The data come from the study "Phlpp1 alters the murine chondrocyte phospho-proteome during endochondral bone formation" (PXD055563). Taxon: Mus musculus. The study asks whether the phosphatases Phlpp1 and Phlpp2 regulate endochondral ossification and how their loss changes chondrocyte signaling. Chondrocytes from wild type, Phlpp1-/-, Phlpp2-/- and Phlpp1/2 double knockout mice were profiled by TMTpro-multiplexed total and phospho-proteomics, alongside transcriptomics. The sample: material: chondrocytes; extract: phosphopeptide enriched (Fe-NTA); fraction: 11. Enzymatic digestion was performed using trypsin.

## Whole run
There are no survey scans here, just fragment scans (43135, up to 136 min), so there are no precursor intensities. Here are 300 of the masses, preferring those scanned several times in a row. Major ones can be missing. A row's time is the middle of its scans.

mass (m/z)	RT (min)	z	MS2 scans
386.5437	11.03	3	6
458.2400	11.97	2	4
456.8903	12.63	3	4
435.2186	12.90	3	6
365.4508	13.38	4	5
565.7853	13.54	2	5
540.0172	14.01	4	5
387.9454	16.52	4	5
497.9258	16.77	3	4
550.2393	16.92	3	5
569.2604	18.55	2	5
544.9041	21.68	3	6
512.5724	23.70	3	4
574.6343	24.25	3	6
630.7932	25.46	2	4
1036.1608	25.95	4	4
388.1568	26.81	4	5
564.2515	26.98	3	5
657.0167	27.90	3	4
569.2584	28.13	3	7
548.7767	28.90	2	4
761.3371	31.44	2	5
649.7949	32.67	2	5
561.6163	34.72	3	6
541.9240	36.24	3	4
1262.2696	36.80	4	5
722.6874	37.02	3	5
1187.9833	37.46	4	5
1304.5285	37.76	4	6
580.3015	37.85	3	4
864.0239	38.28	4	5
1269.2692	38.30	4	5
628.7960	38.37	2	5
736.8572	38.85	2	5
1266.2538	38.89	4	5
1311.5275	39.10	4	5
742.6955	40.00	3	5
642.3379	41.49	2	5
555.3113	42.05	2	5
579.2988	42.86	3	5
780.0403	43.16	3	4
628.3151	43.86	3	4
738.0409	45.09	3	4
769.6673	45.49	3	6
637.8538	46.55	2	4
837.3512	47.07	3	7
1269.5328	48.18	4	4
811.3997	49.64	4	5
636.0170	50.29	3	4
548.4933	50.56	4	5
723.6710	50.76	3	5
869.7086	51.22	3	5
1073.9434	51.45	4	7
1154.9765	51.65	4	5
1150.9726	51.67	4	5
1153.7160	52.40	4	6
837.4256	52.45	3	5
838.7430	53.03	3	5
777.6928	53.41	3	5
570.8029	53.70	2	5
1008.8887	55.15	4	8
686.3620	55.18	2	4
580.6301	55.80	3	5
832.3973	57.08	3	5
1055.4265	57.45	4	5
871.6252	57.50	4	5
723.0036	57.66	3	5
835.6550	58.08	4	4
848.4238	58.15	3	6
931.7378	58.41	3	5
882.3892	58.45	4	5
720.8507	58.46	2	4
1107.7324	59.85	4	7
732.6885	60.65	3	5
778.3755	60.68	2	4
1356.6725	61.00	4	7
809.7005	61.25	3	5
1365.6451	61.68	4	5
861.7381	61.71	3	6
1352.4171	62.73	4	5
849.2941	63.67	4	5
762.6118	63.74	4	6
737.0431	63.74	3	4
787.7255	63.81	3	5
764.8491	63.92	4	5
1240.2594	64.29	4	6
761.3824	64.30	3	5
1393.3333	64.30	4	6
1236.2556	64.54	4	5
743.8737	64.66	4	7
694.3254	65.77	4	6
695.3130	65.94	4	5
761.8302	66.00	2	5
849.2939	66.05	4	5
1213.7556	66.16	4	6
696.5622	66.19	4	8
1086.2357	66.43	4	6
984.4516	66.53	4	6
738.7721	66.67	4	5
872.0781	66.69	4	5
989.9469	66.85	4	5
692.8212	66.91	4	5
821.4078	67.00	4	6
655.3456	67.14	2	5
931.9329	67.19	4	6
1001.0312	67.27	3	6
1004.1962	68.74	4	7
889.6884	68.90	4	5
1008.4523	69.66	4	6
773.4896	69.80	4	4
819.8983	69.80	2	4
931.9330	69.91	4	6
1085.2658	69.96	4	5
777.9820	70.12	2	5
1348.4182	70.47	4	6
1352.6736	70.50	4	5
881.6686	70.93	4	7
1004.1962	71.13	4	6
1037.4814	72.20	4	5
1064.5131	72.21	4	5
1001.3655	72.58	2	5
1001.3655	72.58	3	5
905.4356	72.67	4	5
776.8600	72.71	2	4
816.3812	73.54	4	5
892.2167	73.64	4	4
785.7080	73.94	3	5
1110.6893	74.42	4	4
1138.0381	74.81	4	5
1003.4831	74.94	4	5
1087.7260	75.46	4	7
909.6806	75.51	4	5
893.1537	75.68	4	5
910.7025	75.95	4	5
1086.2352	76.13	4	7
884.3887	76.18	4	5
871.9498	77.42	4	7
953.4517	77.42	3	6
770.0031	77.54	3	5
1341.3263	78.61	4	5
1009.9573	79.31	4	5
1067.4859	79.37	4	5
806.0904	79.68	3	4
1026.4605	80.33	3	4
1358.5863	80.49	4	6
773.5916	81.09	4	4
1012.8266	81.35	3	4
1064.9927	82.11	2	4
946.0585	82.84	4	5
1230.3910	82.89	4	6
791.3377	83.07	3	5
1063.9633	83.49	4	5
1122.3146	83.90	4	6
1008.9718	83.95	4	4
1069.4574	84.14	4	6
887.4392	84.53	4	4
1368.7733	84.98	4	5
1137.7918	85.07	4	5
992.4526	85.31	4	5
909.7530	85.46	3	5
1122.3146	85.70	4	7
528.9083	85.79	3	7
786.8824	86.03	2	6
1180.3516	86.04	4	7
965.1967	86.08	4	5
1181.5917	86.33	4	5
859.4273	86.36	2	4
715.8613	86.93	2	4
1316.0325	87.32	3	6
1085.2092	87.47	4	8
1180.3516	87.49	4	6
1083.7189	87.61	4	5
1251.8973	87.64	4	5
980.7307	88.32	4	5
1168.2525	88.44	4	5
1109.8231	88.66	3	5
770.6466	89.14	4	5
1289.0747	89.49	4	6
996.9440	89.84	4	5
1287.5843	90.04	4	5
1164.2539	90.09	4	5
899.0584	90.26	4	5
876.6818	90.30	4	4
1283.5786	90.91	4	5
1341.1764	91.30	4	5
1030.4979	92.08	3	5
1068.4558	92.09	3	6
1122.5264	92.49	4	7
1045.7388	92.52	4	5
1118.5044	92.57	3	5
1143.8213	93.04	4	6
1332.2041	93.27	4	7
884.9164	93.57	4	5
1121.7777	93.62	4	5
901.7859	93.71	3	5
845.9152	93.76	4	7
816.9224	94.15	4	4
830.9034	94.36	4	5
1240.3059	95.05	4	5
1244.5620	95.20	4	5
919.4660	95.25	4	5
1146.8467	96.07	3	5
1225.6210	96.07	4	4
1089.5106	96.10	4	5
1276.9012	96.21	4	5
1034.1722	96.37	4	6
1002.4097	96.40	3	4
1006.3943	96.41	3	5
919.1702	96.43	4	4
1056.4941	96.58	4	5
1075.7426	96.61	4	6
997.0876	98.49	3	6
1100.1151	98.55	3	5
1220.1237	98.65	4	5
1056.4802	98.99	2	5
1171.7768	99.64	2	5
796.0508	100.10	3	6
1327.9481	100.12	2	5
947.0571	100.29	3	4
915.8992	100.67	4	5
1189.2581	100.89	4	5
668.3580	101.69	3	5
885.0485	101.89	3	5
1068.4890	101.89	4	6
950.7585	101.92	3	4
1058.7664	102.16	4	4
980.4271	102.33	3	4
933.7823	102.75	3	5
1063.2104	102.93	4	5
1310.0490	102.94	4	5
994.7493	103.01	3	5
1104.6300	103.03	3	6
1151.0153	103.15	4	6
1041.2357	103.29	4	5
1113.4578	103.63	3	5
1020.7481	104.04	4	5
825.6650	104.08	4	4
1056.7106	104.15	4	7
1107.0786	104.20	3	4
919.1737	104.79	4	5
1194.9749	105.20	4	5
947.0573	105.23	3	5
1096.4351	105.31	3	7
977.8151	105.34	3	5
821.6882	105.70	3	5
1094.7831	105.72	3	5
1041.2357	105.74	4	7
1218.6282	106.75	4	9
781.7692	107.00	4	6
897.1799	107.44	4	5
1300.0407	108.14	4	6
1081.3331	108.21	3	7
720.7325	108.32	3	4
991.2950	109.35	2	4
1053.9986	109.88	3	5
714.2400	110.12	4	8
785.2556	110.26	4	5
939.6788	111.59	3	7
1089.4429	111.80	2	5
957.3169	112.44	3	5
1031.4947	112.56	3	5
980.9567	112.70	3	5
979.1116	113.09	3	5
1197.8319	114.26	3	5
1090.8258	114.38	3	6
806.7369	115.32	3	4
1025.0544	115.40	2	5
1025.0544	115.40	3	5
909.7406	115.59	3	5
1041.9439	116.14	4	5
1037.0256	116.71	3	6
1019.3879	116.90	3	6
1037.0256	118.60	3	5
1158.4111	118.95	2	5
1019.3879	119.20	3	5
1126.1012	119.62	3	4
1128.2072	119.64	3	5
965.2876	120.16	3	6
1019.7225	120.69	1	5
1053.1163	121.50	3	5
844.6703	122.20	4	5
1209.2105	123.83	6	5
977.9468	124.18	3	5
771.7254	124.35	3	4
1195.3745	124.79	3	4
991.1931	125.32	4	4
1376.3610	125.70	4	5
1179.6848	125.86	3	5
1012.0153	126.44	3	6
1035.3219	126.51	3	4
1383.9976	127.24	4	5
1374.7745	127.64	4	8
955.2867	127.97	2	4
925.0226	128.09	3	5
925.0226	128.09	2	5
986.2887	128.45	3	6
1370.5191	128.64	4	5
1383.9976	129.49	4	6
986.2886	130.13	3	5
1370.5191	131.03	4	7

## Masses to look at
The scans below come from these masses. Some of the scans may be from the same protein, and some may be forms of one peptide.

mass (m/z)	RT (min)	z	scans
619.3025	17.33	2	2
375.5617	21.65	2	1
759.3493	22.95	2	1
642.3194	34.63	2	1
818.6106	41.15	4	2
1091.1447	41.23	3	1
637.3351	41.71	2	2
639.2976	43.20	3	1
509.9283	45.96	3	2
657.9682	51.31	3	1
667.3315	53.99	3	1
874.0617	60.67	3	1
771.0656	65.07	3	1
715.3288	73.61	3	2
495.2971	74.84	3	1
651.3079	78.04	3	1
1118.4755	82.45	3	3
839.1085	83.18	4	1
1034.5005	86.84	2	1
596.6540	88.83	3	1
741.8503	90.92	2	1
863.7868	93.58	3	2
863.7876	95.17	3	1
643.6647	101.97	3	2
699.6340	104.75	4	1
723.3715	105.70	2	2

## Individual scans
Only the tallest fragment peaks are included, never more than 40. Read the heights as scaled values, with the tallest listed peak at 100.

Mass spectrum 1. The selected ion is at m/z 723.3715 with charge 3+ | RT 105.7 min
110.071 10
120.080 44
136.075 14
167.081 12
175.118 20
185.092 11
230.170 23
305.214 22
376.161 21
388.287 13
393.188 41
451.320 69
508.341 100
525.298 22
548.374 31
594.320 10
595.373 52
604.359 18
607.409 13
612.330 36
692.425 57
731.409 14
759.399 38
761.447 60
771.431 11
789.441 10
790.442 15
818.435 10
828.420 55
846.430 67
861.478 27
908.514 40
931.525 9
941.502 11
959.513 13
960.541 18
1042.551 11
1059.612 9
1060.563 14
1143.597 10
Explained peaks: {"y1": 451.320, "y2": 508.341, "y3": 595.373, "y4": 692.425, "b2": 525.298, "b3": 612.330, "b4": 759.399, "b5": 846.430, "b6": 959.513, "b7": 1060.563, "y5-H3PO4": 761.447, "y6-H3PO4": 908.514, "b3-H2O": 594.320, "b5-H2O": 828.420, "b6-H2O": 941.502, "b7-H2O": 1042.551, "b8-H2O": 1143.597, "a4": 731.409, "a5": 818.435, "a6": 931.525, "PS-H2O internal": 167.081, "PS internal": 185.092, "imm. F": 120.080, "imm. Y": 136.075, "cleaved tag": 305.214}
Rank 1: [TMTpro]-GYSFSLTTFS[Phospho]PSGK[TMTpro] picked at isotope +1 (secure, 99%)
From: Proteasome subunit alpha type-2 (Psma2, P49722)

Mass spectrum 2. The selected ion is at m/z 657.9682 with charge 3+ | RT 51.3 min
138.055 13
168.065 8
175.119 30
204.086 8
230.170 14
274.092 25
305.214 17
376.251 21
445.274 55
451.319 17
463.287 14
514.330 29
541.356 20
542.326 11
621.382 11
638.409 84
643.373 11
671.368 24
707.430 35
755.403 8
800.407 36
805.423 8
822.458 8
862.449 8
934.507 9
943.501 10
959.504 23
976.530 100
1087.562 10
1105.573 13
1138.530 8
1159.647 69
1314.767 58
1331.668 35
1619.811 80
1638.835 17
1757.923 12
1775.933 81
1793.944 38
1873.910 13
Explained peaks: {"y1": 175.119, "y4": 541.356, "y5": 638.409, "b1": 376.251, "y5-NH3": 621.382, "y6-H3PO4": 707.430, "y7-H3PO4": 822.458, "y9-H3PO4": 976.530, "y10-H3PO4": 1105.573, "y12-H3PO4": 1331.668, "b2-H3PO4": 445.274, "b3-H3PO4": 542.326, "b4-H3PO4": 671.368, "b5-H3PO4": 800.407, "cleaved tag": 305.214}
Rank 1: [TMTpro]-AS[Phospho]PEEPGDS[Phospho]PPLRR (secure, 99%)
From: Sterol regulatory element-binding protein cleavage-activating protein (Scap, Q6GQT6)

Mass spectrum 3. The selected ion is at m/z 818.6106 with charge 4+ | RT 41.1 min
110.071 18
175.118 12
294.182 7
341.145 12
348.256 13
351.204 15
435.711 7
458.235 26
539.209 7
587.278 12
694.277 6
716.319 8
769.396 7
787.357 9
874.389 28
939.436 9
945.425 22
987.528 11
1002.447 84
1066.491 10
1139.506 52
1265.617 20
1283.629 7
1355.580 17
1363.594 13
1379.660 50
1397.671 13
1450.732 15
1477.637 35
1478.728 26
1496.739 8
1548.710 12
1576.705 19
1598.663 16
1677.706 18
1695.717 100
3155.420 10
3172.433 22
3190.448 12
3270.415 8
Explained peaks: {"y1": 175.118, "y4": 458.235, "y5": 587.278, "y6": 716.319, "y7": 787.357, "y8": 874.389, "y9": 945.425, "y10": 1002.447, "y11": 1139.506, "y13": 1355.580, "y16": 1598.663, "y17": 1695.717, "b5²⁺": 435.711, "b9": 1363.594, "b10": 1477.637, "b11": 1576.705, "y17-H2O": 1677.706, "b3-H3PO4²⁺": 294.182, "b4-H3PO4²⁺": 351.204, "b6-H2O": 939.436, "b7-H3PO4": 987.528, "b9-H3PO4": 1265.617, "b10-H3PO4": 1379.660, "b11-H3PO4": 1478.728, "a11": 1548.710, "PGGE internal": 341.145, "imm. H": 110.071}
Rank 1: [TMTpro]-RGS[Phospho]NASQYDNVPGGESEHGASAEEGPER (secure, 99%)
From: USP6 N-terminal-like protein (Usp6nl, Q80XC3)

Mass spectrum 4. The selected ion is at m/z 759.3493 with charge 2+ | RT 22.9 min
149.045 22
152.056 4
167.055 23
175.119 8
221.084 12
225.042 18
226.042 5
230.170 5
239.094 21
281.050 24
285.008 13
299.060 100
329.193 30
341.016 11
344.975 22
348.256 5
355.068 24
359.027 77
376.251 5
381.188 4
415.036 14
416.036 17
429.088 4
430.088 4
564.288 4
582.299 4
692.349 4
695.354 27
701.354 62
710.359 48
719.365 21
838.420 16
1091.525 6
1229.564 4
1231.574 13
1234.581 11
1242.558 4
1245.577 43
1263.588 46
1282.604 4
Explained peaks: {"y1": 175.119, "y3": 329.193, "b1": 376.251, "b6": 838.420, "y6-H3PO4": 582.299, "b9-H3PO4": 1091.525, "a1": 348.256, "precursor-H3PO4²⁺": 710.359}
Rank 1: [TMTpro]-ASSSSNPSS[Phospho]PGR (uncertain, 60%); [TMTpro]-ASSSSNPS[Phospho]SPGR (outside chance, 10%)
The fragments leave the site open.
From: Sister chromatid cohesion protein PDS5 homolog B (Pds5b, Q4VA53), if the peptide is right

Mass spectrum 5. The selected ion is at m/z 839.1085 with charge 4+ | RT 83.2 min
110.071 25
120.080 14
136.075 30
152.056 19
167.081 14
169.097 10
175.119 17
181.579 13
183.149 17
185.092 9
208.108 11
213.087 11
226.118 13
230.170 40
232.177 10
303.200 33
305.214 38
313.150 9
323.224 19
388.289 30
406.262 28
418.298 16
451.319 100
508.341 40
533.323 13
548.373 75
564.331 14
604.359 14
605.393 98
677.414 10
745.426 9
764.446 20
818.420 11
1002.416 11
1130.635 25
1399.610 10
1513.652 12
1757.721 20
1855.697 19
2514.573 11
Explained peaks: {"y1": 451.319, "y2": 508.341, "y3": 605.393, "y3²⁺": 303.200, "b1": 418.298, "b2": 533.323, "b5-H3PO4": 818.420, "b13-H3PO4": 1855.697, "SP-H2O internal": 167.081, "SP internal": 185.092, "imm. H": 110.071, "imm. Y": 136.075, "cleaved tag": 305.214}
Rank 1: [TMTpro]-LDS[Phospho]SEMDHS[Phospho]ENEDYTM[Oxidation]SSPLPGK[TMTpro] (outside chance, 15%); [TMTpro]-LDSS[Phospho]EMDHS[Phospho]ENEDYTM[Oxidation]SSPLPGK[TMTpro] (outside chance, 15%); [TMTpro]-LDS[Phospho]SEMDHSENEDYTM[Oxidation]SS[Phospho]PLPGK[TMTpro] (outside chance, 15%); [TMTpro]-LDSS[Phospho]EMDHSENEDYTM[Oxidation]SS[Phospho]PLPGK[TMTpro] (outside chance, 15%)
The fragments leave the site open.
From: Sister chromatid cohesion protein PDS5 homolog B (Pds5b, Q4VA53), if the peptide is right

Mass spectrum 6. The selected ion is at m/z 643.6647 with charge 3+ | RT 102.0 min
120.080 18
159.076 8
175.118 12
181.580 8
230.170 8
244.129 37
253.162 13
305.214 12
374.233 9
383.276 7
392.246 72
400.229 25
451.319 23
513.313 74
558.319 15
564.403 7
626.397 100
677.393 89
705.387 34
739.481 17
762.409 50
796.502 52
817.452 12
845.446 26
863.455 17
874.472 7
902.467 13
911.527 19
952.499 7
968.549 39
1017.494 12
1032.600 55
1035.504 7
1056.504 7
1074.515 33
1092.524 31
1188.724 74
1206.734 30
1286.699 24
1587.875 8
Explained peaks: {"y2": 244.129, "y3": 400.229, "y4": 513.313, "y5": 626.397, "y6": 739.481, "y7": 796.502, "y8": 911.527, "y9": 968.549, "b1": 392.246, "b3-H3PO4": 558.319, "b4-H3PO4": 705.387, "b5-H3PO4": 762.409, "b6-H3PO4": 863.455, "b8-H3PO4": 1035.504, "b9-H3PO4": 1092.524, "b13-H3PO4": 1587.875, "GT internal": 159.076, "LLR internal": 383.276, "imm. F": 120.080, "cleaved tag": 305.214}
Rank 1: [TMTpro]-SPS[Phospho]FGTGDGLLLRPQ (probable, 95%)
From: Rho guanine nucleotide exchange factor 17 (Arhgef17, Q80U35)

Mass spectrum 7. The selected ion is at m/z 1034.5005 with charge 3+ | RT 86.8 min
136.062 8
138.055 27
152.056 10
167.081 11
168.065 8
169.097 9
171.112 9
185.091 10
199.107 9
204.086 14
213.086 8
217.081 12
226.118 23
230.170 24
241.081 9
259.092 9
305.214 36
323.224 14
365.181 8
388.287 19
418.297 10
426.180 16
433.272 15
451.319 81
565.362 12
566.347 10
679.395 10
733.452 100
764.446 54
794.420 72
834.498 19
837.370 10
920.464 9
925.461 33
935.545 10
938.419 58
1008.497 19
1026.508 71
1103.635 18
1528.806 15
Explained peaks: {"y1": 451.319, "y2": 565.362, "y4": 733.452, "y5": 834.498, "y6": 935.545, "y8": 1103.635, "b4": 679.395, "b5": 794.420, "b6": 925.461, "b7": 1026.508, "y12-H3PO4": 1528.806, "b7-H2O": 1008.497, "PA internal": 169.097, "TP-CO internal": 171.112, "TP internal": 199.107, "PQ internal": 226.118, "cleaved tag": 305.214}
Rank 1: [TMTpro]-SSSLDMTPYSTPQMS[Phospho]PATTPANK[TMTpro] picked at isotope +1 (probable, 85%); [TMTpro]-SSSLDMTPYST[Phospho]PQMSPATTPANK[TMTpro] picked at isotope +1 (outside chance, 10%)
The fragments leave the site open.
From: GTPase-activating protein and VPS9 domain-containing protein 1 (Gapvd1, Q6PAR5)

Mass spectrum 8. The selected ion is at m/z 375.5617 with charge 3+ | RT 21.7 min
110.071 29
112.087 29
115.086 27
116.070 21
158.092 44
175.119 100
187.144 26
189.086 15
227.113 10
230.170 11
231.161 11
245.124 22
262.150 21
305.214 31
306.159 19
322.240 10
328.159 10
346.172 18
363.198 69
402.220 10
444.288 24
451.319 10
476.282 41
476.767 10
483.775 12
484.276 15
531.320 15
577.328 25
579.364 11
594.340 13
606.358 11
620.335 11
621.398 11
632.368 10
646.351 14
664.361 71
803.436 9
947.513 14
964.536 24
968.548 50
Explained peaks: {"y1": 175.119, "y2": 262.150, "y3": 363.198, "y4": 476.282, "y5": 577.328, "y6": 664.361, "b1²⁺": 231.161, "y1-NH3": 158.092, "y2-NH3": 245.124, "y3-NH3": 346.172, "y6-H2O": 646.351, "b2-NH3": 531.320, "b3-NH3": 632.368, "a3": 621.398, "ST internal": 189.086, "imm. R-NH3": 112.087, "cleaved tag": 305.214}
Rank 1: [TMTpro]-RSTITSR (probable, 90%); [TMTpro]-RSTLTSR (outside chance, 10%)
I/L variants: identical fragment masses.
From: Histone H2B type 1-C/E/G (H2bc4, Q6ZWY9) (or a close relative)

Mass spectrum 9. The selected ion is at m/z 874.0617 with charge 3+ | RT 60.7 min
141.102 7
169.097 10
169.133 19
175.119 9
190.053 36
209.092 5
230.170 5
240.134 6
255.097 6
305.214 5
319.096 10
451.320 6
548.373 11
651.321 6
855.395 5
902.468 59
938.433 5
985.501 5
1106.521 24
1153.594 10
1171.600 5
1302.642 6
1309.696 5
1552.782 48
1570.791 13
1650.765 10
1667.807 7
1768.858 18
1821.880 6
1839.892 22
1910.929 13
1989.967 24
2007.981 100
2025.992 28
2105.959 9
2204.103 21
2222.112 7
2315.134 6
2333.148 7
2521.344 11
Explained peaks: {"y1": 175.119, "y9": 902.468, "y16": 1650.765, "y21": 2105.959, "b1": 190.053, "b2": 319.096, "b8": 855.395, "y10-H3PO4": 985.501, "y12-H3PO4": 1153.594, "y13-H3PO4": 1309.696, "y16-H3PO4": 1552.782, "y17-H3PO4": 1667.807, "y18-H3PO4": 1768.858, "y19-H3PO4": 1839.892, "y20-H3PO4": 1910.929, "y21-H3PO4": 2007.981, "y23-H3PO4": 2204.103, "y24-H3PO4": 2333.148, "b2-CH4SO": 255.097, "PA-CO internal": 141.102, "PA internal": 169.097, "PAA internal": 240.134}
Rank 1: [Acetyl]-M[Oxidation]EPVPAATDGGERPAT[Phospho]PSGLSASQR (secure, 98%)
From: Guided entry of tail-anchored proteins factor CAMLG (Camlg, P49070)

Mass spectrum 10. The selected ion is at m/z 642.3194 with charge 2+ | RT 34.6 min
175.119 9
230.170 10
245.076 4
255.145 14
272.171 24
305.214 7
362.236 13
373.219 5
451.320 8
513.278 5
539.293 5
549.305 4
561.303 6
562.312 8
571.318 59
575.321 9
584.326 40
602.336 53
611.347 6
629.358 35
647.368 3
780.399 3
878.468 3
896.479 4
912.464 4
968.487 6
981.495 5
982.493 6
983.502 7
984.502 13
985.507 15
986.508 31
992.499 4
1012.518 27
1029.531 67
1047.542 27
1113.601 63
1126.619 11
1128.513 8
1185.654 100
Explained peaks: {"y1": 175.119, "y2": 272.171, "y3": 373.219, "b1": 362.236, "b4": 647.368, "y2-NH3": 255.145, "y5-H3PO4": 539.293, "b4-H2O": 629.358, "cleaved tag": 305.214}
Rank 1: [TMTpro]-GPTSPS[Phospho]TPR (favoured, 65%); [TMTpro]-GPTS[Phospho]PSTPR (outside chance, 10%); [TMTpro]-GPTSPST[Phospho]PR (outside chance, 5%)
The fragments leave the site open.
From: Neural proliferation differentiation and control protein 1 (Npdc1, Q64322)

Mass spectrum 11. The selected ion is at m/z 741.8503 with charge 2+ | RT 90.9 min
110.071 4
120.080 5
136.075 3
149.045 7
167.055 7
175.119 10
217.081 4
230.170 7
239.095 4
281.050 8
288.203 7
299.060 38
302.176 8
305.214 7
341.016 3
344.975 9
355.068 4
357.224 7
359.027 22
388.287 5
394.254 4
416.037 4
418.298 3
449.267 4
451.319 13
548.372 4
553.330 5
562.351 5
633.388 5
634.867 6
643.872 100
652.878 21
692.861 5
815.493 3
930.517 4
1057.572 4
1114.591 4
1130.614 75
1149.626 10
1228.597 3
Explained peaks: {"y1": 175.119, "y2": 288.203, "b2": 449.267, "b3": 562.351, "b4": 633.388, "y3-H3PO4": 357.224, "b6-H3PO4": 815.493, "b7-H3PO4": 930.517, "precursor-H3PO4²⁺": 692.861, "cleaved tag": 305.214}
Rank 1: [TMTpro]-GSLAS[Phospho]LDS[Phospho]LR (probable, 90%)
From: Catenin delta-1 (Ctnnd1, P30999)

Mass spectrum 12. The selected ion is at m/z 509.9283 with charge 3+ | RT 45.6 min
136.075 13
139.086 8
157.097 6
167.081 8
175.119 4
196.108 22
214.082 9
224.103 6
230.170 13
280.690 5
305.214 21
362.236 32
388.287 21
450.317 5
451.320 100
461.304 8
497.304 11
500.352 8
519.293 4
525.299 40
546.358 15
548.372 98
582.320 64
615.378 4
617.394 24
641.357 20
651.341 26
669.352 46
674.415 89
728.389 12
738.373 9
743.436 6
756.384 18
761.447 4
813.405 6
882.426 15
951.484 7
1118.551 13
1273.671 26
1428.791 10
Explained peaks: {"y1": 451.320, "y2": 548.372, "b1": 362.236, "b2": 525.299, "b3": 582.320, "b4": 669.352, "b5": 756.384, "b6": 813.405, "y3-H3PO4": 617.394, "y4-H3PO4": 674.415, "y5-H3PO4": 761.447, "b4-H2O": 651.341, "b5-H2O": 738.373, "b7-H3PO4": 882.426, "a2": 497.304, "a4": 641.357, "a5": 728.389, "imm. Y": 136.075, "cleaved tag": 305.214}
Rank 1: [TMTpro]-GYGSSGS[Phospho]PK[TMTpro] (secure, 99%)
From: USP6 N-terminal-like protein (Usp6nl, Q80XC3)

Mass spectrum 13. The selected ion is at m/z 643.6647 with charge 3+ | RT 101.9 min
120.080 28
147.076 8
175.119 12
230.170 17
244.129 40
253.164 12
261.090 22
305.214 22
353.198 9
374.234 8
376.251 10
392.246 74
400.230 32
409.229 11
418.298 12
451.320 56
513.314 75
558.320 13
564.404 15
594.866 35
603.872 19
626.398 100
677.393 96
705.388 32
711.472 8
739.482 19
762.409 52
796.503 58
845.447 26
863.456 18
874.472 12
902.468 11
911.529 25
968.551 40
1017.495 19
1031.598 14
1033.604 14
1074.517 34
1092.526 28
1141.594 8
The same precursor as scan 6 and at about the same time. Recurring here: that scan's y2, y3, y4, y5, y6, y7, y8 and y9.
Explained peaks: {"y1": 147.076, "y2": 244.129, "y3": 400.230, "y4": 513.314, "y5": 626.398, "y6": 739.482, "y7": 796.503, "y8": 911.529, "y9": 968.551, "b1": 392.246, "b3-H3PO4": 558.320, "b4-H3PO4": 705.388, "b5-H3PO4": 762.409, "b6-H3PO4": 863.456, "b9-H3PO4": 1092.526, "imm. F": 120.080, "cleaved tag": 305.214}
Rank 1: [TMTpro]-SPS[Phospho]FGTGDGLLLRPQ (probable, 95%)
From: Rho guanine nucleotide exchange factor 17 (Arhgef17, Q80U35)

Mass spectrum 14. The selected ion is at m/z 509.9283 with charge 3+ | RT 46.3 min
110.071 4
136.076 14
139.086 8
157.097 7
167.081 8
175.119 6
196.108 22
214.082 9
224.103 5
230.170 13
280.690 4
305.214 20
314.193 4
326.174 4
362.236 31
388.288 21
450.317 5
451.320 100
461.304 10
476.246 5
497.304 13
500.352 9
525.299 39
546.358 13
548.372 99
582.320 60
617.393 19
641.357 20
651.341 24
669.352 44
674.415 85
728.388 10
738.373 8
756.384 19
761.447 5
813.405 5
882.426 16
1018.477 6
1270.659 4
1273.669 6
The same precursor as scan 12. Recurring here: that scan's b1, b2, b3, b4, b5, b6, y1 and y2.
Explained peaks: {"y1": 451.320, "y2": 548.372, "b1": 362.236, "b2": 525.299, "b3": 582.320, "b4": 669.352, "b5": 756.384, "b6": 813.405, "y3-H3PO4": 617.393, "y4-H3PO4": 674.415, "y5-H3PO4": 761.447, "b4-H2O": 651.341, "b5-H2O": 738.373, "b7-H3PO4": 882.426, "a2": 497.304, "a4": 641.357, "a5": 728.388, "imm. Y": 136.076, "cleaved tag": 305.214}
Rank 1: [TMTpro]-GYGSSGS[Phospho]PK[TMTpro] (secure, 99%)
From: USP6 N-terminal-like protein (Usp6nl, Q80XC3)

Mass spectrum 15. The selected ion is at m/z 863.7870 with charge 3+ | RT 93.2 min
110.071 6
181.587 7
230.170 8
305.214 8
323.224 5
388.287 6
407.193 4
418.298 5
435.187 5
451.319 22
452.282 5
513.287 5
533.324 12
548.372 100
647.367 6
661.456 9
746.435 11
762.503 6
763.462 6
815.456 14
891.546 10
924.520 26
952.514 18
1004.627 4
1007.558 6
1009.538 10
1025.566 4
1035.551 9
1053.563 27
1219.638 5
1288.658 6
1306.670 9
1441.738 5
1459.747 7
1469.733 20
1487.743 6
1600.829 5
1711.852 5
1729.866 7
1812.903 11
Explained peaks: {"y1": 451.319, "y2": 548.372, "y3": 661.456, "y4": 762.503, "y5": 891.546, "y6": 1004.627, "b1": 418.298, "b2": 533.324, "b3": 647.367, "b4": 746.435, "b5-H3PO4": 815.456, "b6-H3PO4": 952.514, "b7-H3PO4": 1053.563, "b11-H3PO4": 1487.743, "b12-H3PO4": 1600.829, "b13-H3PO4": 1729.866, "PSSY internal": 435.187, "imm. H": 110.071, "cleaved tag": 305.214}
Rank 1: [TMTpro]-LDNVS[Phospho]HTPSSYIETLPK[TMTpro] (favoured, 65%); [TMTpro]-LDNVSHT[Phospho]PSSYIETLPK[TMTpro] (outside chance, 30%)
The fragments leave the site open.
From: Nucleosome assembly protein 1-like 4 (Nap1l4, Q78ZA7)

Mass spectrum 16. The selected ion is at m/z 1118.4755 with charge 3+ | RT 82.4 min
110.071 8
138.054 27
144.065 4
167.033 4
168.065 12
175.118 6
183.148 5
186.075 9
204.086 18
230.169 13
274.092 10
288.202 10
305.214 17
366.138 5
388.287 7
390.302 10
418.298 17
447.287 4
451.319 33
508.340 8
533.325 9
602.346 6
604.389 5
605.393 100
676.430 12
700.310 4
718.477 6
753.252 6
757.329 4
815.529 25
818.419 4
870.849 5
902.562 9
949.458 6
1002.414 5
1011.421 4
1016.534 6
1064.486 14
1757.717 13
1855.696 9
Explained peaks: {"y1": 451.319, "y2": 508.340, "y3": 605.393, "y4": 718.477, "y5": 815.529, "y6": 902.562, "b1": 418.298, "b2": 533.325, "b3-H3PO4": 602.346, "b5-H3PO4": 818.419, "b6-H3PO4": 949.458, "b7-H3PO4": 1064.486, "b13-H3PO4": 1855.696, "a1": 390.302, "imm. H": 110.071, "cleaved tag": 305.214}
Rank 1: [TMTpro]-LDS[Phospho]SEMDHS[Phospho]ENEDYTM[Oxidation]SSPLPGK[TMTpro] (favoured, 75%); [TMTpro]-LDSS[Phospho]EMDHS[Phospho]ENEDYTM[Oxidation]SSPLPGK[TMTpro] (outside chance, 15%)
The fragments leave the site open.
From: Sister chromatid cohesion protein PDS5 homolog B (Pds5b, Q4VA53)

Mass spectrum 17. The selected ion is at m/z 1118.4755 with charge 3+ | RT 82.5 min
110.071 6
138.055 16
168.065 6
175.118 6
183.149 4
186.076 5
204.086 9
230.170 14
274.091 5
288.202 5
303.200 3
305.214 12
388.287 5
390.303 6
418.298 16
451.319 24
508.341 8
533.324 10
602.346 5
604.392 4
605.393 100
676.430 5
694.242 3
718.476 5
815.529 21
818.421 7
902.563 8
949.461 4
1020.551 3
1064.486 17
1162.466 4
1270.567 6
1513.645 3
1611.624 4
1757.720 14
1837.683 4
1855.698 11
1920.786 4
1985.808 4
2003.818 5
Explained peaks: {"y1": 451.319, "y2": 508.341, "y3": 605.393, "y3²⁺": 303.200, "y4": 718.476, "y5": 815.529, "y6": 902.563, "b1": 418.298, "b2": 533.324, "b7": 1162.466, "b3-H3PO4": 602.346, "b5-H3PO4": 818.421, "b6-H3PO4": 949.461, "b7-H3PO4": 1064.486, "b11-H3PO4": 1611.624, "b13-H3PO4": 1855.698, "a1": 390.303, "imm. H": 110.071, "cleaved tag": 305.214}
Rank 1: [TMTpro]-LDS[Phospho]SEMDHS[Phospho]ENEDYTM[Oxidation]SSPLPGK[TMTpro] (favoured, 80%); [TMTpro]-LDSS[Phospho]EMDHS[Phospho]ENEDYTM[Oxidation]SSPLPGK[TMTpro] (outside chance, 15%)
The fragments leave the site open.
From: Sister chromatid cohesion protein PDS5 homolog B (Pds5b, Q4VA53)

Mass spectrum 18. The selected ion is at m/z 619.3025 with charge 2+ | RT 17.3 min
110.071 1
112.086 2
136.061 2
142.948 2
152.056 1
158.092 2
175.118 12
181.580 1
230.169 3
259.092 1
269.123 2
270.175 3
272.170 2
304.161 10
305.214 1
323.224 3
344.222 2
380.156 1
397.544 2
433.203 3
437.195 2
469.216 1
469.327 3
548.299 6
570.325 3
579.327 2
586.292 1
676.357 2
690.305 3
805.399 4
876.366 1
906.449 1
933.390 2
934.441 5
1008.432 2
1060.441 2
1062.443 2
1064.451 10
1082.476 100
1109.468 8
Explained peaks: {"y1": 175.118, "y2": 304.161, "y3": 433.203, "y5": 690.305, "y7": 876.366, "b3": 548.299, "b4": 676.357, "b5": 805.399, "b6": 934.441, "y1-NH3": 158.092, "a6": 906.449, "imm. R-NH3": 112.086, "cleaved tag": 305.214}
Rank 1: [TMTpro]-GGEQEEER (secure, 99%)
From: Nuclear migration protein nudC (Nudc, O35685)

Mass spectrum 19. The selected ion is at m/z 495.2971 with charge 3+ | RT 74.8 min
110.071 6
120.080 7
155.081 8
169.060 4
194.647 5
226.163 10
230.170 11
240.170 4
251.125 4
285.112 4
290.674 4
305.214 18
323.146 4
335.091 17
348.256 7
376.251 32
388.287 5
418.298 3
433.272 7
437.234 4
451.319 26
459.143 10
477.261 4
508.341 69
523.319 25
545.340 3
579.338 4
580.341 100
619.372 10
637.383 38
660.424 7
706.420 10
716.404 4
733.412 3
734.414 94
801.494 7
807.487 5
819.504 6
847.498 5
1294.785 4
Explained peaks: {"y1": 451.319, "y1²⁺": 226.163, "y2": 508.341, "y3": 637.383, "y5": 807.487, "b1": 376.251, "b2": 523.319, "b3": 580.341, "b5": 734.414, "b6": 847.498, "y3-H2O": 619.372, "b5-H2O": 716.404, "a1": 348.256, "a5": 706.420, "a6": 819.504, "GP internal": 155.081, "imm. F": 120.080, "cleaved tag": 305.214}
Rank 1: [TMTpro]-AFGPGIEGK[TMTpro] (secure, 99%)
From: Filamin-B (Flnb, Q80X90)

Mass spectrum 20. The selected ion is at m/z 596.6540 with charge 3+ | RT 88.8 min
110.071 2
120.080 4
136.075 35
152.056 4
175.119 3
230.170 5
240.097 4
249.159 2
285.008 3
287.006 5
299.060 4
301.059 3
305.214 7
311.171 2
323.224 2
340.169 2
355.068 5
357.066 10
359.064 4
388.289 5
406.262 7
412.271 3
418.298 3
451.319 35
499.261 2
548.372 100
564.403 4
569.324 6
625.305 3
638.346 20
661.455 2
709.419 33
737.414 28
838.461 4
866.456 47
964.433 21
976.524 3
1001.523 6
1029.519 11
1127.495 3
Explained peaks: {"y1": 451.319, "y2": 548.372, "y3": 661.455, "b1": 406.262, "b2": 569.324, "b5": 964.433, "b6": 1127.495, "b3-H3PO4": 638.346, "b4-H3PO4": 737.414, "b5-H3PO4": 866.456, "b6-H3PO4": 1029.519, "imm. Y": 136.075, "cleaved tag": 305.214}
Rank 1: [TMTpro]-TYS[Phospho]VEYLPK[TMTpro] (secure, 99%)
From: Filamin-B (Flnb, Q80X90)

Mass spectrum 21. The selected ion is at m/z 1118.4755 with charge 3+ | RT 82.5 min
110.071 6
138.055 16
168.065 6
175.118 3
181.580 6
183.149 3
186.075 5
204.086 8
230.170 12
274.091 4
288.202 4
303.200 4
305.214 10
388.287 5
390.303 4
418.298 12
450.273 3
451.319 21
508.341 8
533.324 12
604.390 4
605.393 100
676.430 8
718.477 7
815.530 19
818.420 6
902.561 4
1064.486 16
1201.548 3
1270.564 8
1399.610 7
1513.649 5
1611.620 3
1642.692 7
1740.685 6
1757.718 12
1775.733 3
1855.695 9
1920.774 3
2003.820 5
Explained peaks: {"y1": 451.319, "y2": 508.341, "y3": 605.393, "y3²⁺": 303.200, "y4": 718.477, "y5": 815.530, "y6": 902.561, "b1": 418.298, "b2": 533.324, "b5-H3PO4": 818.420, "b7-H3PO4": 1064.486, "b8-H3PO4": 1201.548, "b11-H3PO4": 1611.620, "b12-H3PO4": 1740.685, "b13-H3PO4": 1855.695, "a1": 390.303, "imm. H": 110.071, "cleaved tag": 305.214}
Rank 1: [TMTpro]-LDSS[Phospho]EMDHS[Phospho]ENEDYTM[Oxidation]SSPLPGK[TMTpro] (uncertain, 40%); [TMTpro]-LDS[Phospho]SEMDHS[Phospho]ENEDYTM[Oxidation]SSPLPGK[TMTpro] (outside chance, 35%); [TMTpro]-LDSS[Phospho]EMDHSENEDYTM[Oxidation]S[Phospho]SPLPGK[TMTpro] (outside chance, 5%); [TMTpro]-LDS[Phospho]SEMDHSENEDYTM[Oxidation]S[Phospho]SPLPGK[TMTpro] (outside chance, 5%)
The fragments leave the site open.
From: Sister chromatid cohesion protein PDS5 homolog B (Pds5b, Q4VA53)

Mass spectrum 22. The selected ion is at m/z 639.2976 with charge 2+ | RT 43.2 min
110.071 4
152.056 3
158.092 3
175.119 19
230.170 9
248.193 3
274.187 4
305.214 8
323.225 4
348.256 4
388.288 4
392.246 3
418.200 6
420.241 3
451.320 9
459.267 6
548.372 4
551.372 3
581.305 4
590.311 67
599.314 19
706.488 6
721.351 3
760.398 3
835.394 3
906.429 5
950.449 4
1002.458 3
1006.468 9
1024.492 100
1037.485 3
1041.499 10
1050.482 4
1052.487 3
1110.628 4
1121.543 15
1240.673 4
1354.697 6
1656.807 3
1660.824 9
Explained peaks: {"y1": 175.119, "y2": 274.187, "y4": 459.267, "b1": 392.246, "y1-NH3": 158.092, "b4-H3PO4": 721.351, "b5-H3PO4": 835.394, "b6-H3PO4": 906.429, "precursor-H3PO4²⁺": 590.311, "cleaved tag": 305.214}
Rank 1: [TMTpro]-SMS[Phospho]ENAVR (probable, 90%); [TMTpro]-S[Phospho]MSENAVR (outside chance, 5%)
The fragments leave the site open.
From: Mitochondrial fission factor (Mff, Q6PCP5)

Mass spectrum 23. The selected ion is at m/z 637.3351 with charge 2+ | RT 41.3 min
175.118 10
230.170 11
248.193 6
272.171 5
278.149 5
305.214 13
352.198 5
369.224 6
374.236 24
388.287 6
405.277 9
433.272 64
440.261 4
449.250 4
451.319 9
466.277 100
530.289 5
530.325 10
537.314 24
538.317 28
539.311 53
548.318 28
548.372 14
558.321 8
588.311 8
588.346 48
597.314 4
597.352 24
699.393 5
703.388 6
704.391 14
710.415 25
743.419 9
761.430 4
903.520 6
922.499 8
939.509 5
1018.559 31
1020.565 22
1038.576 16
Explained peaks: {"y1": 175.118, "y2": 272.171, "y3": 369.224, "y4": 466.277, "b1": 433.272, "b2": 530.325, "y3-NH3": 352.198, "y4-NH3": 449.250, "y7-H3PO4": 743.419, "b4-H3PO4": 710.415, "a1": 405.277, "precursor-H3PO4²⁺": 588.346, "cleaved tag": 305.214}
Rank 1: [TMTpro]-QPPT[Phospho]PPPR (secure, 99%)
From: Rho guanine nucleotide exchange factor 17 (Arhgef17, Q80U35)

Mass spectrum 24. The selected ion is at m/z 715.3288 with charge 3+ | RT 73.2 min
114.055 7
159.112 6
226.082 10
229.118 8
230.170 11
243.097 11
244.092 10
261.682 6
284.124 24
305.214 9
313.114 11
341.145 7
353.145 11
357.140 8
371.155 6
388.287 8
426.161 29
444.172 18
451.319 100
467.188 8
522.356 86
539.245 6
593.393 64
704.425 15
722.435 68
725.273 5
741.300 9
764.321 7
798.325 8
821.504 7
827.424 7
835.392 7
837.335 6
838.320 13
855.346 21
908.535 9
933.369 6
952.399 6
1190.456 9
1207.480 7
Explained peaks: {"y1": 451.319, "y2": 522.356, "y2²⁺": 261.682, "y3": 593.393, "y4": 722.435, "y5": 821.504, "y6": 908.535, "b1": 114.055, "b2": 243.097, "b3": 357.140, "b4": 444.172, "y4-H2O": 704.425, "b4-H2O": 426.161, "b5-H2O": 539.245, "b7-H3PO4": 741.300, "b8-H3PO4": 798.325, "b9-H3PO4": 855.346, "b10-H3PO4": 952.399, "EN-H2O internal": 226.082, "VE internal": 229.118, "EN internal": 244.092, "PAD internal": 284.124, "GPAD internal": 341.145, "PADS internal": 371.155, "cleaved tag": 305.214}
Rank 1: [Acetyl]-AENSLS[Phospho]DGGPADSVEAAK[TMTpro] (probable, 90%); [Acetyl]-AENS[Phospho]LSDGGPADSVEAAK[TMTpro] (outside chance, 10%)
The fragments leave the site open.
From: Nucleosome assembly protein 1-like 4 (Nap1l4, Q78ZA7)

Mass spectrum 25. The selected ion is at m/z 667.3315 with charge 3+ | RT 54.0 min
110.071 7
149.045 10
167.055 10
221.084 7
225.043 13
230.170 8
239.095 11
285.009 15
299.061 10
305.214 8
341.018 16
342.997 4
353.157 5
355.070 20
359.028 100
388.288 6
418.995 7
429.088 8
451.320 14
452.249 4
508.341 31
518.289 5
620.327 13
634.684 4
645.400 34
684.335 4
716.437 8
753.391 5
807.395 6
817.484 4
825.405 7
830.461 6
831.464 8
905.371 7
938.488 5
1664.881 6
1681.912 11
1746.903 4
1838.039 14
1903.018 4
Explained peaks: {"y1": 451.320, "y2": 508.341, "y3": 645.400, "y4": 716.437, "y5": 817.484, "b3-H3PO4": 518.289, "b6-H3PO4": 825.405, "b6-H2O": 905.371, "b7-H3PO4": 938.488, "imm. H": 110.071, "cleaved tag": 305.214}
Rank 1: [TMTpro]-GSS[Phospho]YGSLM[Oxidation]TAHGK[TMTpro] (uncertain, 50%); [TMTpro]-GS[Phospho]SYGSLM[Oxidation]TAHGK[TMTpro] (uncertain, 40%); [TMTpro]-GSSYGS[Phospho]LM[Oxidation]TAHGK[TMTpro] (outside chance, 10%)
The fragments leave the site open.
From: Atrial natriuretic peptide receptor 2 (Npr2, Q6VVW5)

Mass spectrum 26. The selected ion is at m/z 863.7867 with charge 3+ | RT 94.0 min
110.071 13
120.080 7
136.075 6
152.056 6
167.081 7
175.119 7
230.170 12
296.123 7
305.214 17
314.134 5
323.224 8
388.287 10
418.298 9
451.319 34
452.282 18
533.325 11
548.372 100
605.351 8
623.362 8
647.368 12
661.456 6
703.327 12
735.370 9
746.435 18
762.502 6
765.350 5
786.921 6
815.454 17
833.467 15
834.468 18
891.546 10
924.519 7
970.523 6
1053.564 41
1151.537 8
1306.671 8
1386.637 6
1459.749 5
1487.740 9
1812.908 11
Explained peaks: {"y1": 451.319, "y2": 548.372, "y3": 661.456, "y4": 762.502, "y5": 891.546, "b1": 418.298, "b2": 533.325, "b3": 647.368, "b4": 746.435, "b5": 833.467, "b6": 970.523, "b7": 1151.537, "b5-H2O": 815.454, "b7-H3PO4": 1053.564, "b11-H3PO4": 1487.740, "imm. H": 110.071, "imm. Y": 136.075, "cleaved tag": 305.214}
Rank 1: [TMTpro]-LDNVSHT[Phospho]PSSYIETLPK[TMTpro] (probable, 95%)
From: Nucleosome assembly protein 1-like 4 (Nap1l4, Q78ZA7)

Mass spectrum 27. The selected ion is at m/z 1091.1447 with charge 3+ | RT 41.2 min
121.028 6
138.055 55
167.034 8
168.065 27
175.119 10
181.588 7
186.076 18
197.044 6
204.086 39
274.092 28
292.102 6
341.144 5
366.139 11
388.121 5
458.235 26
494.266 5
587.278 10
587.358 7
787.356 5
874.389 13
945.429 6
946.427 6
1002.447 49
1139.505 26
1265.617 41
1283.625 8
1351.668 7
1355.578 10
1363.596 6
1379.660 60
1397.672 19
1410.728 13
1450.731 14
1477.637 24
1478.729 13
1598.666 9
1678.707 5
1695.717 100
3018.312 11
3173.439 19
The same neutral mass as scan 3, at another charge and at about the same time. The peaks in common include scan 3's y7, y8, y9, y10, y11, y13, y16 and y17.
Explained peaks: {"y1": 175.119, "y4": 458.235, "y5": 587.278, "y7": 787.356, "y8": 874.389, "y9": 945.429, "y10": 1002.447, "y11": 1139.505, "y13": 1355.578, "y16": 1598.666, "y17": 1695.717, "b9": 1363.596, "b10": 1477.637, "b3-H3PO4": 587.358, "b7-H3PO4²⁺": 494.266, "b9-H3PO4": 1265.617, "b10-H3PO4": 1379.660, "b11-H3PO4": 1478.729, "PGGE internal": 341.144, "y9 iso1": 946.427}
Rank 1: [TMTpro]-RGS[Phospho]NASQYDNVPGGESEHGASAEEGPER (favoured, 70%); [TMTpro]-RGSNAS[Phospho]QYDNVPGGESEHGASAEEGPER (outside chance, 30%)
The fragments leave the site open.
From: USP6 N-terminal-like protein (Usp6nl, Q80XC3)

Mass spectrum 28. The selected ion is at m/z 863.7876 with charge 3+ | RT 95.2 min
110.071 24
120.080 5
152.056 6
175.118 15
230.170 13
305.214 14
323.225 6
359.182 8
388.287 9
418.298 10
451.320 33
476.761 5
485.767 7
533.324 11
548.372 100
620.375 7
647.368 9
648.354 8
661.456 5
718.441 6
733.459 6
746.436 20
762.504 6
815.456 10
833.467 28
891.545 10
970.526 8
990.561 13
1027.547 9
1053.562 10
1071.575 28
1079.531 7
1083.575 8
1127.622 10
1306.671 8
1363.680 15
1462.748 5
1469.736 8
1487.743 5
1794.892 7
Explained peaks: {"y1": 451.320, "y2": 548.372, "y3": 661.456, "y4": 762.504, "y5": 891.545, "b1": 418.298, "b2": 533.324, "b3": 647.368, "b4": 746.436, "b5": 833.467, "b6": 970.526, "b6²⁺": 485.767, "b7": 1071.575, "b5-H2O": 815.456, "b6-H2O²⁺": 476.761, "b7-H2O": 1053.562, "b11-H3PO4": 1487.743, "a4": 718.441, "imm. H": 110.071, "cleaved tag": 305.214}
Rank 1: [TMTpro]-LDNVSHTPSS[Phospho]YIETLPK[TMTpro] (uncertain, 45%); [TMTpro]-LDNVSHTPS[Phospho]SYIETLPK[TMTpro] (uncertain, 45%)
The fragments leave the site open.
From: Nucleosome assembly protein 1-like 4 (Nap1l4, Q78ZA7)

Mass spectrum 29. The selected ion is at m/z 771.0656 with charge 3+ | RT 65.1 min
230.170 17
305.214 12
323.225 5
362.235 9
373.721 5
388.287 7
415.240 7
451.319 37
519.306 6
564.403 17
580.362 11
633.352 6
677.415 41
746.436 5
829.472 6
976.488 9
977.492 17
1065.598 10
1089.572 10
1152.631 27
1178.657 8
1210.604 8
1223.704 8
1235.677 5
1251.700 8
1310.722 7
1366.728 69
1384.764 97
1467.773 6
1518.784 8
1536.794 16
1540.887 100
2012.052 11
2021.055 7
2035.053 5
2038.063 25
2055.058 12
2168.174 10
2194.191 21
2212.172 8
Explained peaks: {"y1": 451.319, "y2": 580.362, "y3": 677.415, "b7": 1065.598, "b8": 1152.631, "b9": 1251.700, "b10": 1366.728, "b11": 1467.773, "y4-H3PO4": 746.436, "y4-H3PO4²⁺": 373.721, "b12-H3PO4": 1536.794, "a9": 1223.704, "cleaved tag": 305.214}
Rank 1: [TMTpro]-RPYGSSLSVDTS[Phospho]PEK[TMTpro] (secure, 99%)
From: USP6 N-terminal-like protein (Usp6nl, Q80XC3)
Likely interfering peptide: [TMTpro]-GPSSVEDIK[TMTpro], 2+, precursor 770.45. Ions: y2 564.403, b4 633.352, b7 976.488, b8 1089.572, y8 1178.657

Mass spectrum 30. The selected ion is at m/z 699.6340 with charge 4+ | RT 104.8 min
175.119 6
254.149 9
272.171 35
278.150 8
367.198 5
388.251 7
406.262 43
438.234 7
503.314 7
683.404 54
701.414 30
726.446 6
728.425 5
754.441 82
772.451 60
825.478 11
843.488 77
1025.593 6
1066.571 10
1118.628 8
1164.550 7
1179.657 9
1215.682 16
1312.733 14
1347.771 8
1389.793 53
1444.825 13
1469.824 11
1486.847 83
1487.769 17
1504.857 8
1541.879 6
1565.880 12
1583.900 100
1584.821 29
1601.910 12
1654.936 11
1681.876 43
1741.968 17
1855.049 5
Explained peaks: {"y1": 175.119, "y2": 272.171, "y11": 1164.550, "y14": 1487.769, "y15": 1584.821, "y16": 1681.876, "b1": 406.262, "b2": 503.314, "b4": 701.414, "b5": 772.451, "b6": 843.488, "y11-H3PO4": 1066.571, "y12-H3PO4": 1179.657, "y14-H3PO4": 1389.793, "y15-H3PO4": 1486.847, "y16-H3PO4": 1583.900, "y17-H3PO4": 1654.936, "y18-H3PO4": 1741.968, "y19-H3PO4": 1855.049, "b4-H2O": 683.404, "b5-H2O": 754.441, "b6-H2O": 825.478, "b8-H2O": 1025.593, "PPTA internal": 367.198, "PPTAA internal": 438.234}
Rank 1: [TMTpro]-TPPTAALSAPPPLISTLGGRPGS[Phospho]PR (uncertain, 60%); [TMTpro]-TPPTAALSAPPPLIS[Phospho]TLGGRPGSPR (outside chance, 25%); [TMTpro]-TPPTAALSAPPPLIST[Phospho]LGGRPGSPR (outside chance, 10%)
The fragments leave the site open.
From: Autism susceptibility gene 2 protein homolog (Auts2, A0A087WPF7)

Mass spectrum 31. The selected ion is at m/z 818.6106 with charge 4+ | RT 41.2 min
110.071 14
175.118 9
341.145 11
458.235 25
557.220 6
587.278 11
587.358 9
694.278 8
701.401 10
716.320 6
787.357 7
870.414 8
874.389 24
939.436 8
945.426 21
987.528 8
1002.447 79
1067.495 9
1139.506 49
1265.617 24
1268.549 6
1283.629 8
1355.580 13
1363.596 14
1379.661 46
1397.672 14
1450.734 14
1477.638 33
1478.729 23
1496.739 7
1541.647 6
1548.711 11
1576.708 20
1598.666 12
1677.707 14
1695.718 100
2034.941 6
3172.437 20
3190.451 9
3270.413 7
Same precursor as scan 3 and at about the same time. Shared peaks include scan 3's y7, y8, y9, y10, y11, y13, y16 and y17.
Explained peaks: {"y1": 175.118, "y4": 458.235, "y5": 587.278, "y6": 716.320, "y7": 787.357, "y8": 874.389, "y9": 945.426, "y10": 1002.447, "y11": 1139.506, "y12": 1268.549, "y13": 1355.580, "y15": 1541.647, "y16": 1598.666, "y17": 1695.718, "b5": 870.414, "b9": 1363.596, "b10": 1477.638, "b11": 1576.708, "y17-H2O": 1677.707, "b3-H3PO4": 587.358, "b4-H3PO4": 701.401, "b6-H2O": 939.436, "b7-H3PO4": 987.528, "b7-H2O": 1067.495, "b9-H3PO4": 1265.617, "b10-H3PO4": 1379.661, "b11-H3PO4": 1478.729, "b17-H3PO4": 2034.941, "a11": 1548.711, "PGGE internal": 341.145, "PGGESE internal": 557.220, "imm. H": 110.071}
Rank 1: [TMTpro]-RGS[Phospho]NASQYDNVPGGESEHGASAEEGPER (secure, 99%)
From: USP6 N-terminal-like protein (Usp6nl, Q80XC3)

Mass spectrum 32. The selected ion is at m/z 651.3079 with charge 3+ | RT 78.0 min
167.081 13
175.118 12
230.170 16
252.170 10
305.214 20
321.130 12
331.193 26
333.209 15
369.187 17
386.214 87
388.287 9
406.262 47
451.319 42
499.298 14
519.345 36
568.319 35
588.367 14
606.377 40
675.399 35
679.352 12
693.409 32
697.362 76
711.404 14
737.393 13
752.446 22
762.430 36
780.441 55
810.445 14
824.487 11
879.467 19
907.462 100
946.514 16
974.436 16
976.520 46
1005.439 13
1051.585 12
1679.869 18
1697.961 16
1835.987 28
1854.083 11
Explained peaks: {"y1": 175.118, "y4": 386.214, "y5": 499.298, "b1": 406.262, "b2": 519.345, "b3": 606.377, "b4": 693.409, "b5": 780.441, "y4-NH3": 369.187, "y6-H3PO4": 568.319, "y7-H3PO4": 697.362, "y8-H3PO4": 810.445, "b3-H2O": 588.367, "b4-H2O": 675.399, "b5-H2O": 762.430, "b7-H3PO4": 946.514, "a5": 752.446, "cleaved tag": 305.214}
Rank 1: [TMTpro]-TISSSPS[Phospho]IES[Phospho]LPGGR (probable, 90%); [TMTpro]-TISSS[Phospho]PSIES[Phospho]LPGGR (outside chance, 10%)
The fragments leave the site open.
From: TBC1 domain family member 5 (Tbc1d5, Q80XQ2)

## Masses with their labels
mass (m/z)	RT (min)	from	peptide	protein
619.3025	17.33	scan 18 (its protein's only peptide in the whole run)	[TMTpro]-GGEQEEER	Nudc (rests on one peptide)
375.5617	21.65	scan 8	[TMTpro]-RSTITSR	H2bc4 (or a close relative)
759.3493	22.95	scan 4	[TMTpro]-ASSSSNPSS[Phospho]PGR (uncertain)	Pds5b, if the peptide is right
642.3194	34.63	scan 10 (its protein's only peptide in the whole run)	[TMTpro]-GPTSPS[Phospho]TPR (site uncertain)	Npdc1 (rests on one peptide)
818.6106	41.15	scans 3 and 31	[TMTpro]-RGS[Phospho]NASQYDNVPGGESEHGASAEEGPER	Usp6nl
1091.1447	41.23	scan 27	[TMTpro]-RGS[Phospho]NASQYDNVPGGESEHGASAEEGPER (site uncertain)	Usp6nl
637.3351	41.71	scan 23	[TMTpro]-QPPT[Phospho]PPPR	Arhgef17
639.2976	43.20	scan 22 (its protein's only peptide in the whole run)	[TMTpro]-SMS[Phospho]ENAVR (site uncertain)	Mff (rests on one peptide)
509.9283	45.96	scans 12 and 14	[TMTpro]-GYGSSGS[Phospho]PK[TMTpro]	Usp6nl
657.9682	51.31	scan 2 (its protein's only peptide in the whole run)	[TMTpro]-AS[Phospho]PEEPGDS[Phospho]PPLRR	Scap (rests on one peptide)
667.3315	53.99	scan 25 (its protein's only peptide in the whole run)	[TMTpro]-GSS[Phospho]YGSLM[Oxidation]TAHGK[TMTpro] (site uncertain)	Npr2 (rests on one peptide)
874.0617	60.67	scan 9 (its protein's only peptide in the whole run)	[Acetyl]-M[Oxidation]EPVPAATDGGERPAT[Phospho]PSGLSASQR	Camlg (rests on one peptide)
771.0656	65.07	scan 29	[TMTpro]-RPYGSSLSVDTS[Phospho]PEK[TMTpro]	Usp6nl
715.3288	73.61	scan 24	[Acetyl]-AENSLS[Phospho]DGGPADSVEAAK[TMTpro] (site uncertain)	Nap1l4
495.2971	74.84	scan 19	[TMTpro]-AFGPGIEGK[TMTpro]	Flnb
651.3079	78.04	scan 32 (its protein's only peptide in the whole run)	[TMTpro]-TISSSPS[Phospho]IES[Phospho]LPGGR (site uncertain)	Tbc1d5 (rests on one peptide)
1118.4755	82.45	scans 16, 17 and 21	[TMTpro]-LDS[Phospho]SEMDHS[Phospho]ENEDYTM[Oxidation]SSPLPGK[TMTpro] (site uncertain)	Pds5b
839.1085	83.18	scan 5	[TMTpro]-LDS[Phospho]SEMDHS[Phospho]ENEDYTM[Oxidation]SSPLPGK[TMTpro] (only a guess)	Pds5b, if the peptide is right
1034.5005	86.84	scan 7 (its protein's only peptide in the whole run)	[TMTpro]-SSSLDMTPYSTPQMS[Phospho]PATTPANK[TMTpro] picked at isotope +1 (site uncertain)	Gapvd1 (rests on one peptide)
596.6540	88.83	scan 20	[TMTpro]-TYS[Phospho]VEYLPK[TMTpro]	Flnb
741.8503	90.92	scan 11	[TMTpro]-GSLAS[Phospho]LDS[Phospho]LR	Ctnnd1
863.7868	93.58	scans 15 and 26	[TMTpro]-LDNVSHT[Phospho]PSSYIETLPK[TMTpro]	Nap1l4
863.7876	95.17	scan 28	[TMTpro]-LDNVSHTPSS[Phospho]YIETLPK[TMTpro] (site uncertain)	Nap1l4
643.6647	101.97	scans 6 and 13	[TMTpro]-SPS[Phospho]FGTGDGLLLRPQ	Arhgef17
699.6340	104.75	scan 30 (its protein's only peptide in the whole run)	[TMTpro]-TPPTAALSAPPPLISTLGGRPGS[Phospho]PR (site uncertain)	Auts2 (rests on one peptide)
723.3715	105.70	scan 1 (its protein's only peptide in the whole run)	[TMTpro]-GYSFSLTTFS[Phospho]PSGK[TMTpro] picked at isotope +1	Psma2 (rests on one peptide)

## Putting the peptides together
- Scans 3, 12, 14, 27, 29 and 31: 3 peptides of USP6 N-terminal-like protein (Usp6nl, Q80XC3). These scans cover residues 542-569, 658-672 and 698-706 of its 819 residues.
- Scans 6, 13 and 23: 2 peptides of Rho guanine nucleotide exchange factor 17 (Arhgef17, Q80U35). These scans cover residues 167-174 and 412-426 of its 2057 residues.
- Scans 15, 24, 26 and 28: 2 peptides of Nucleosome assembly protein 1-like 4 (Nap1l4, Q78ZA7). These scans cover residues 2-19 and 45-61 of its 375 residues.
- Scans 19 and 20: 2 peptides of Filamin-B (Flnb, Q80X90). These scans cover residues 314-322 and 1233-1241 of its 2602 residues.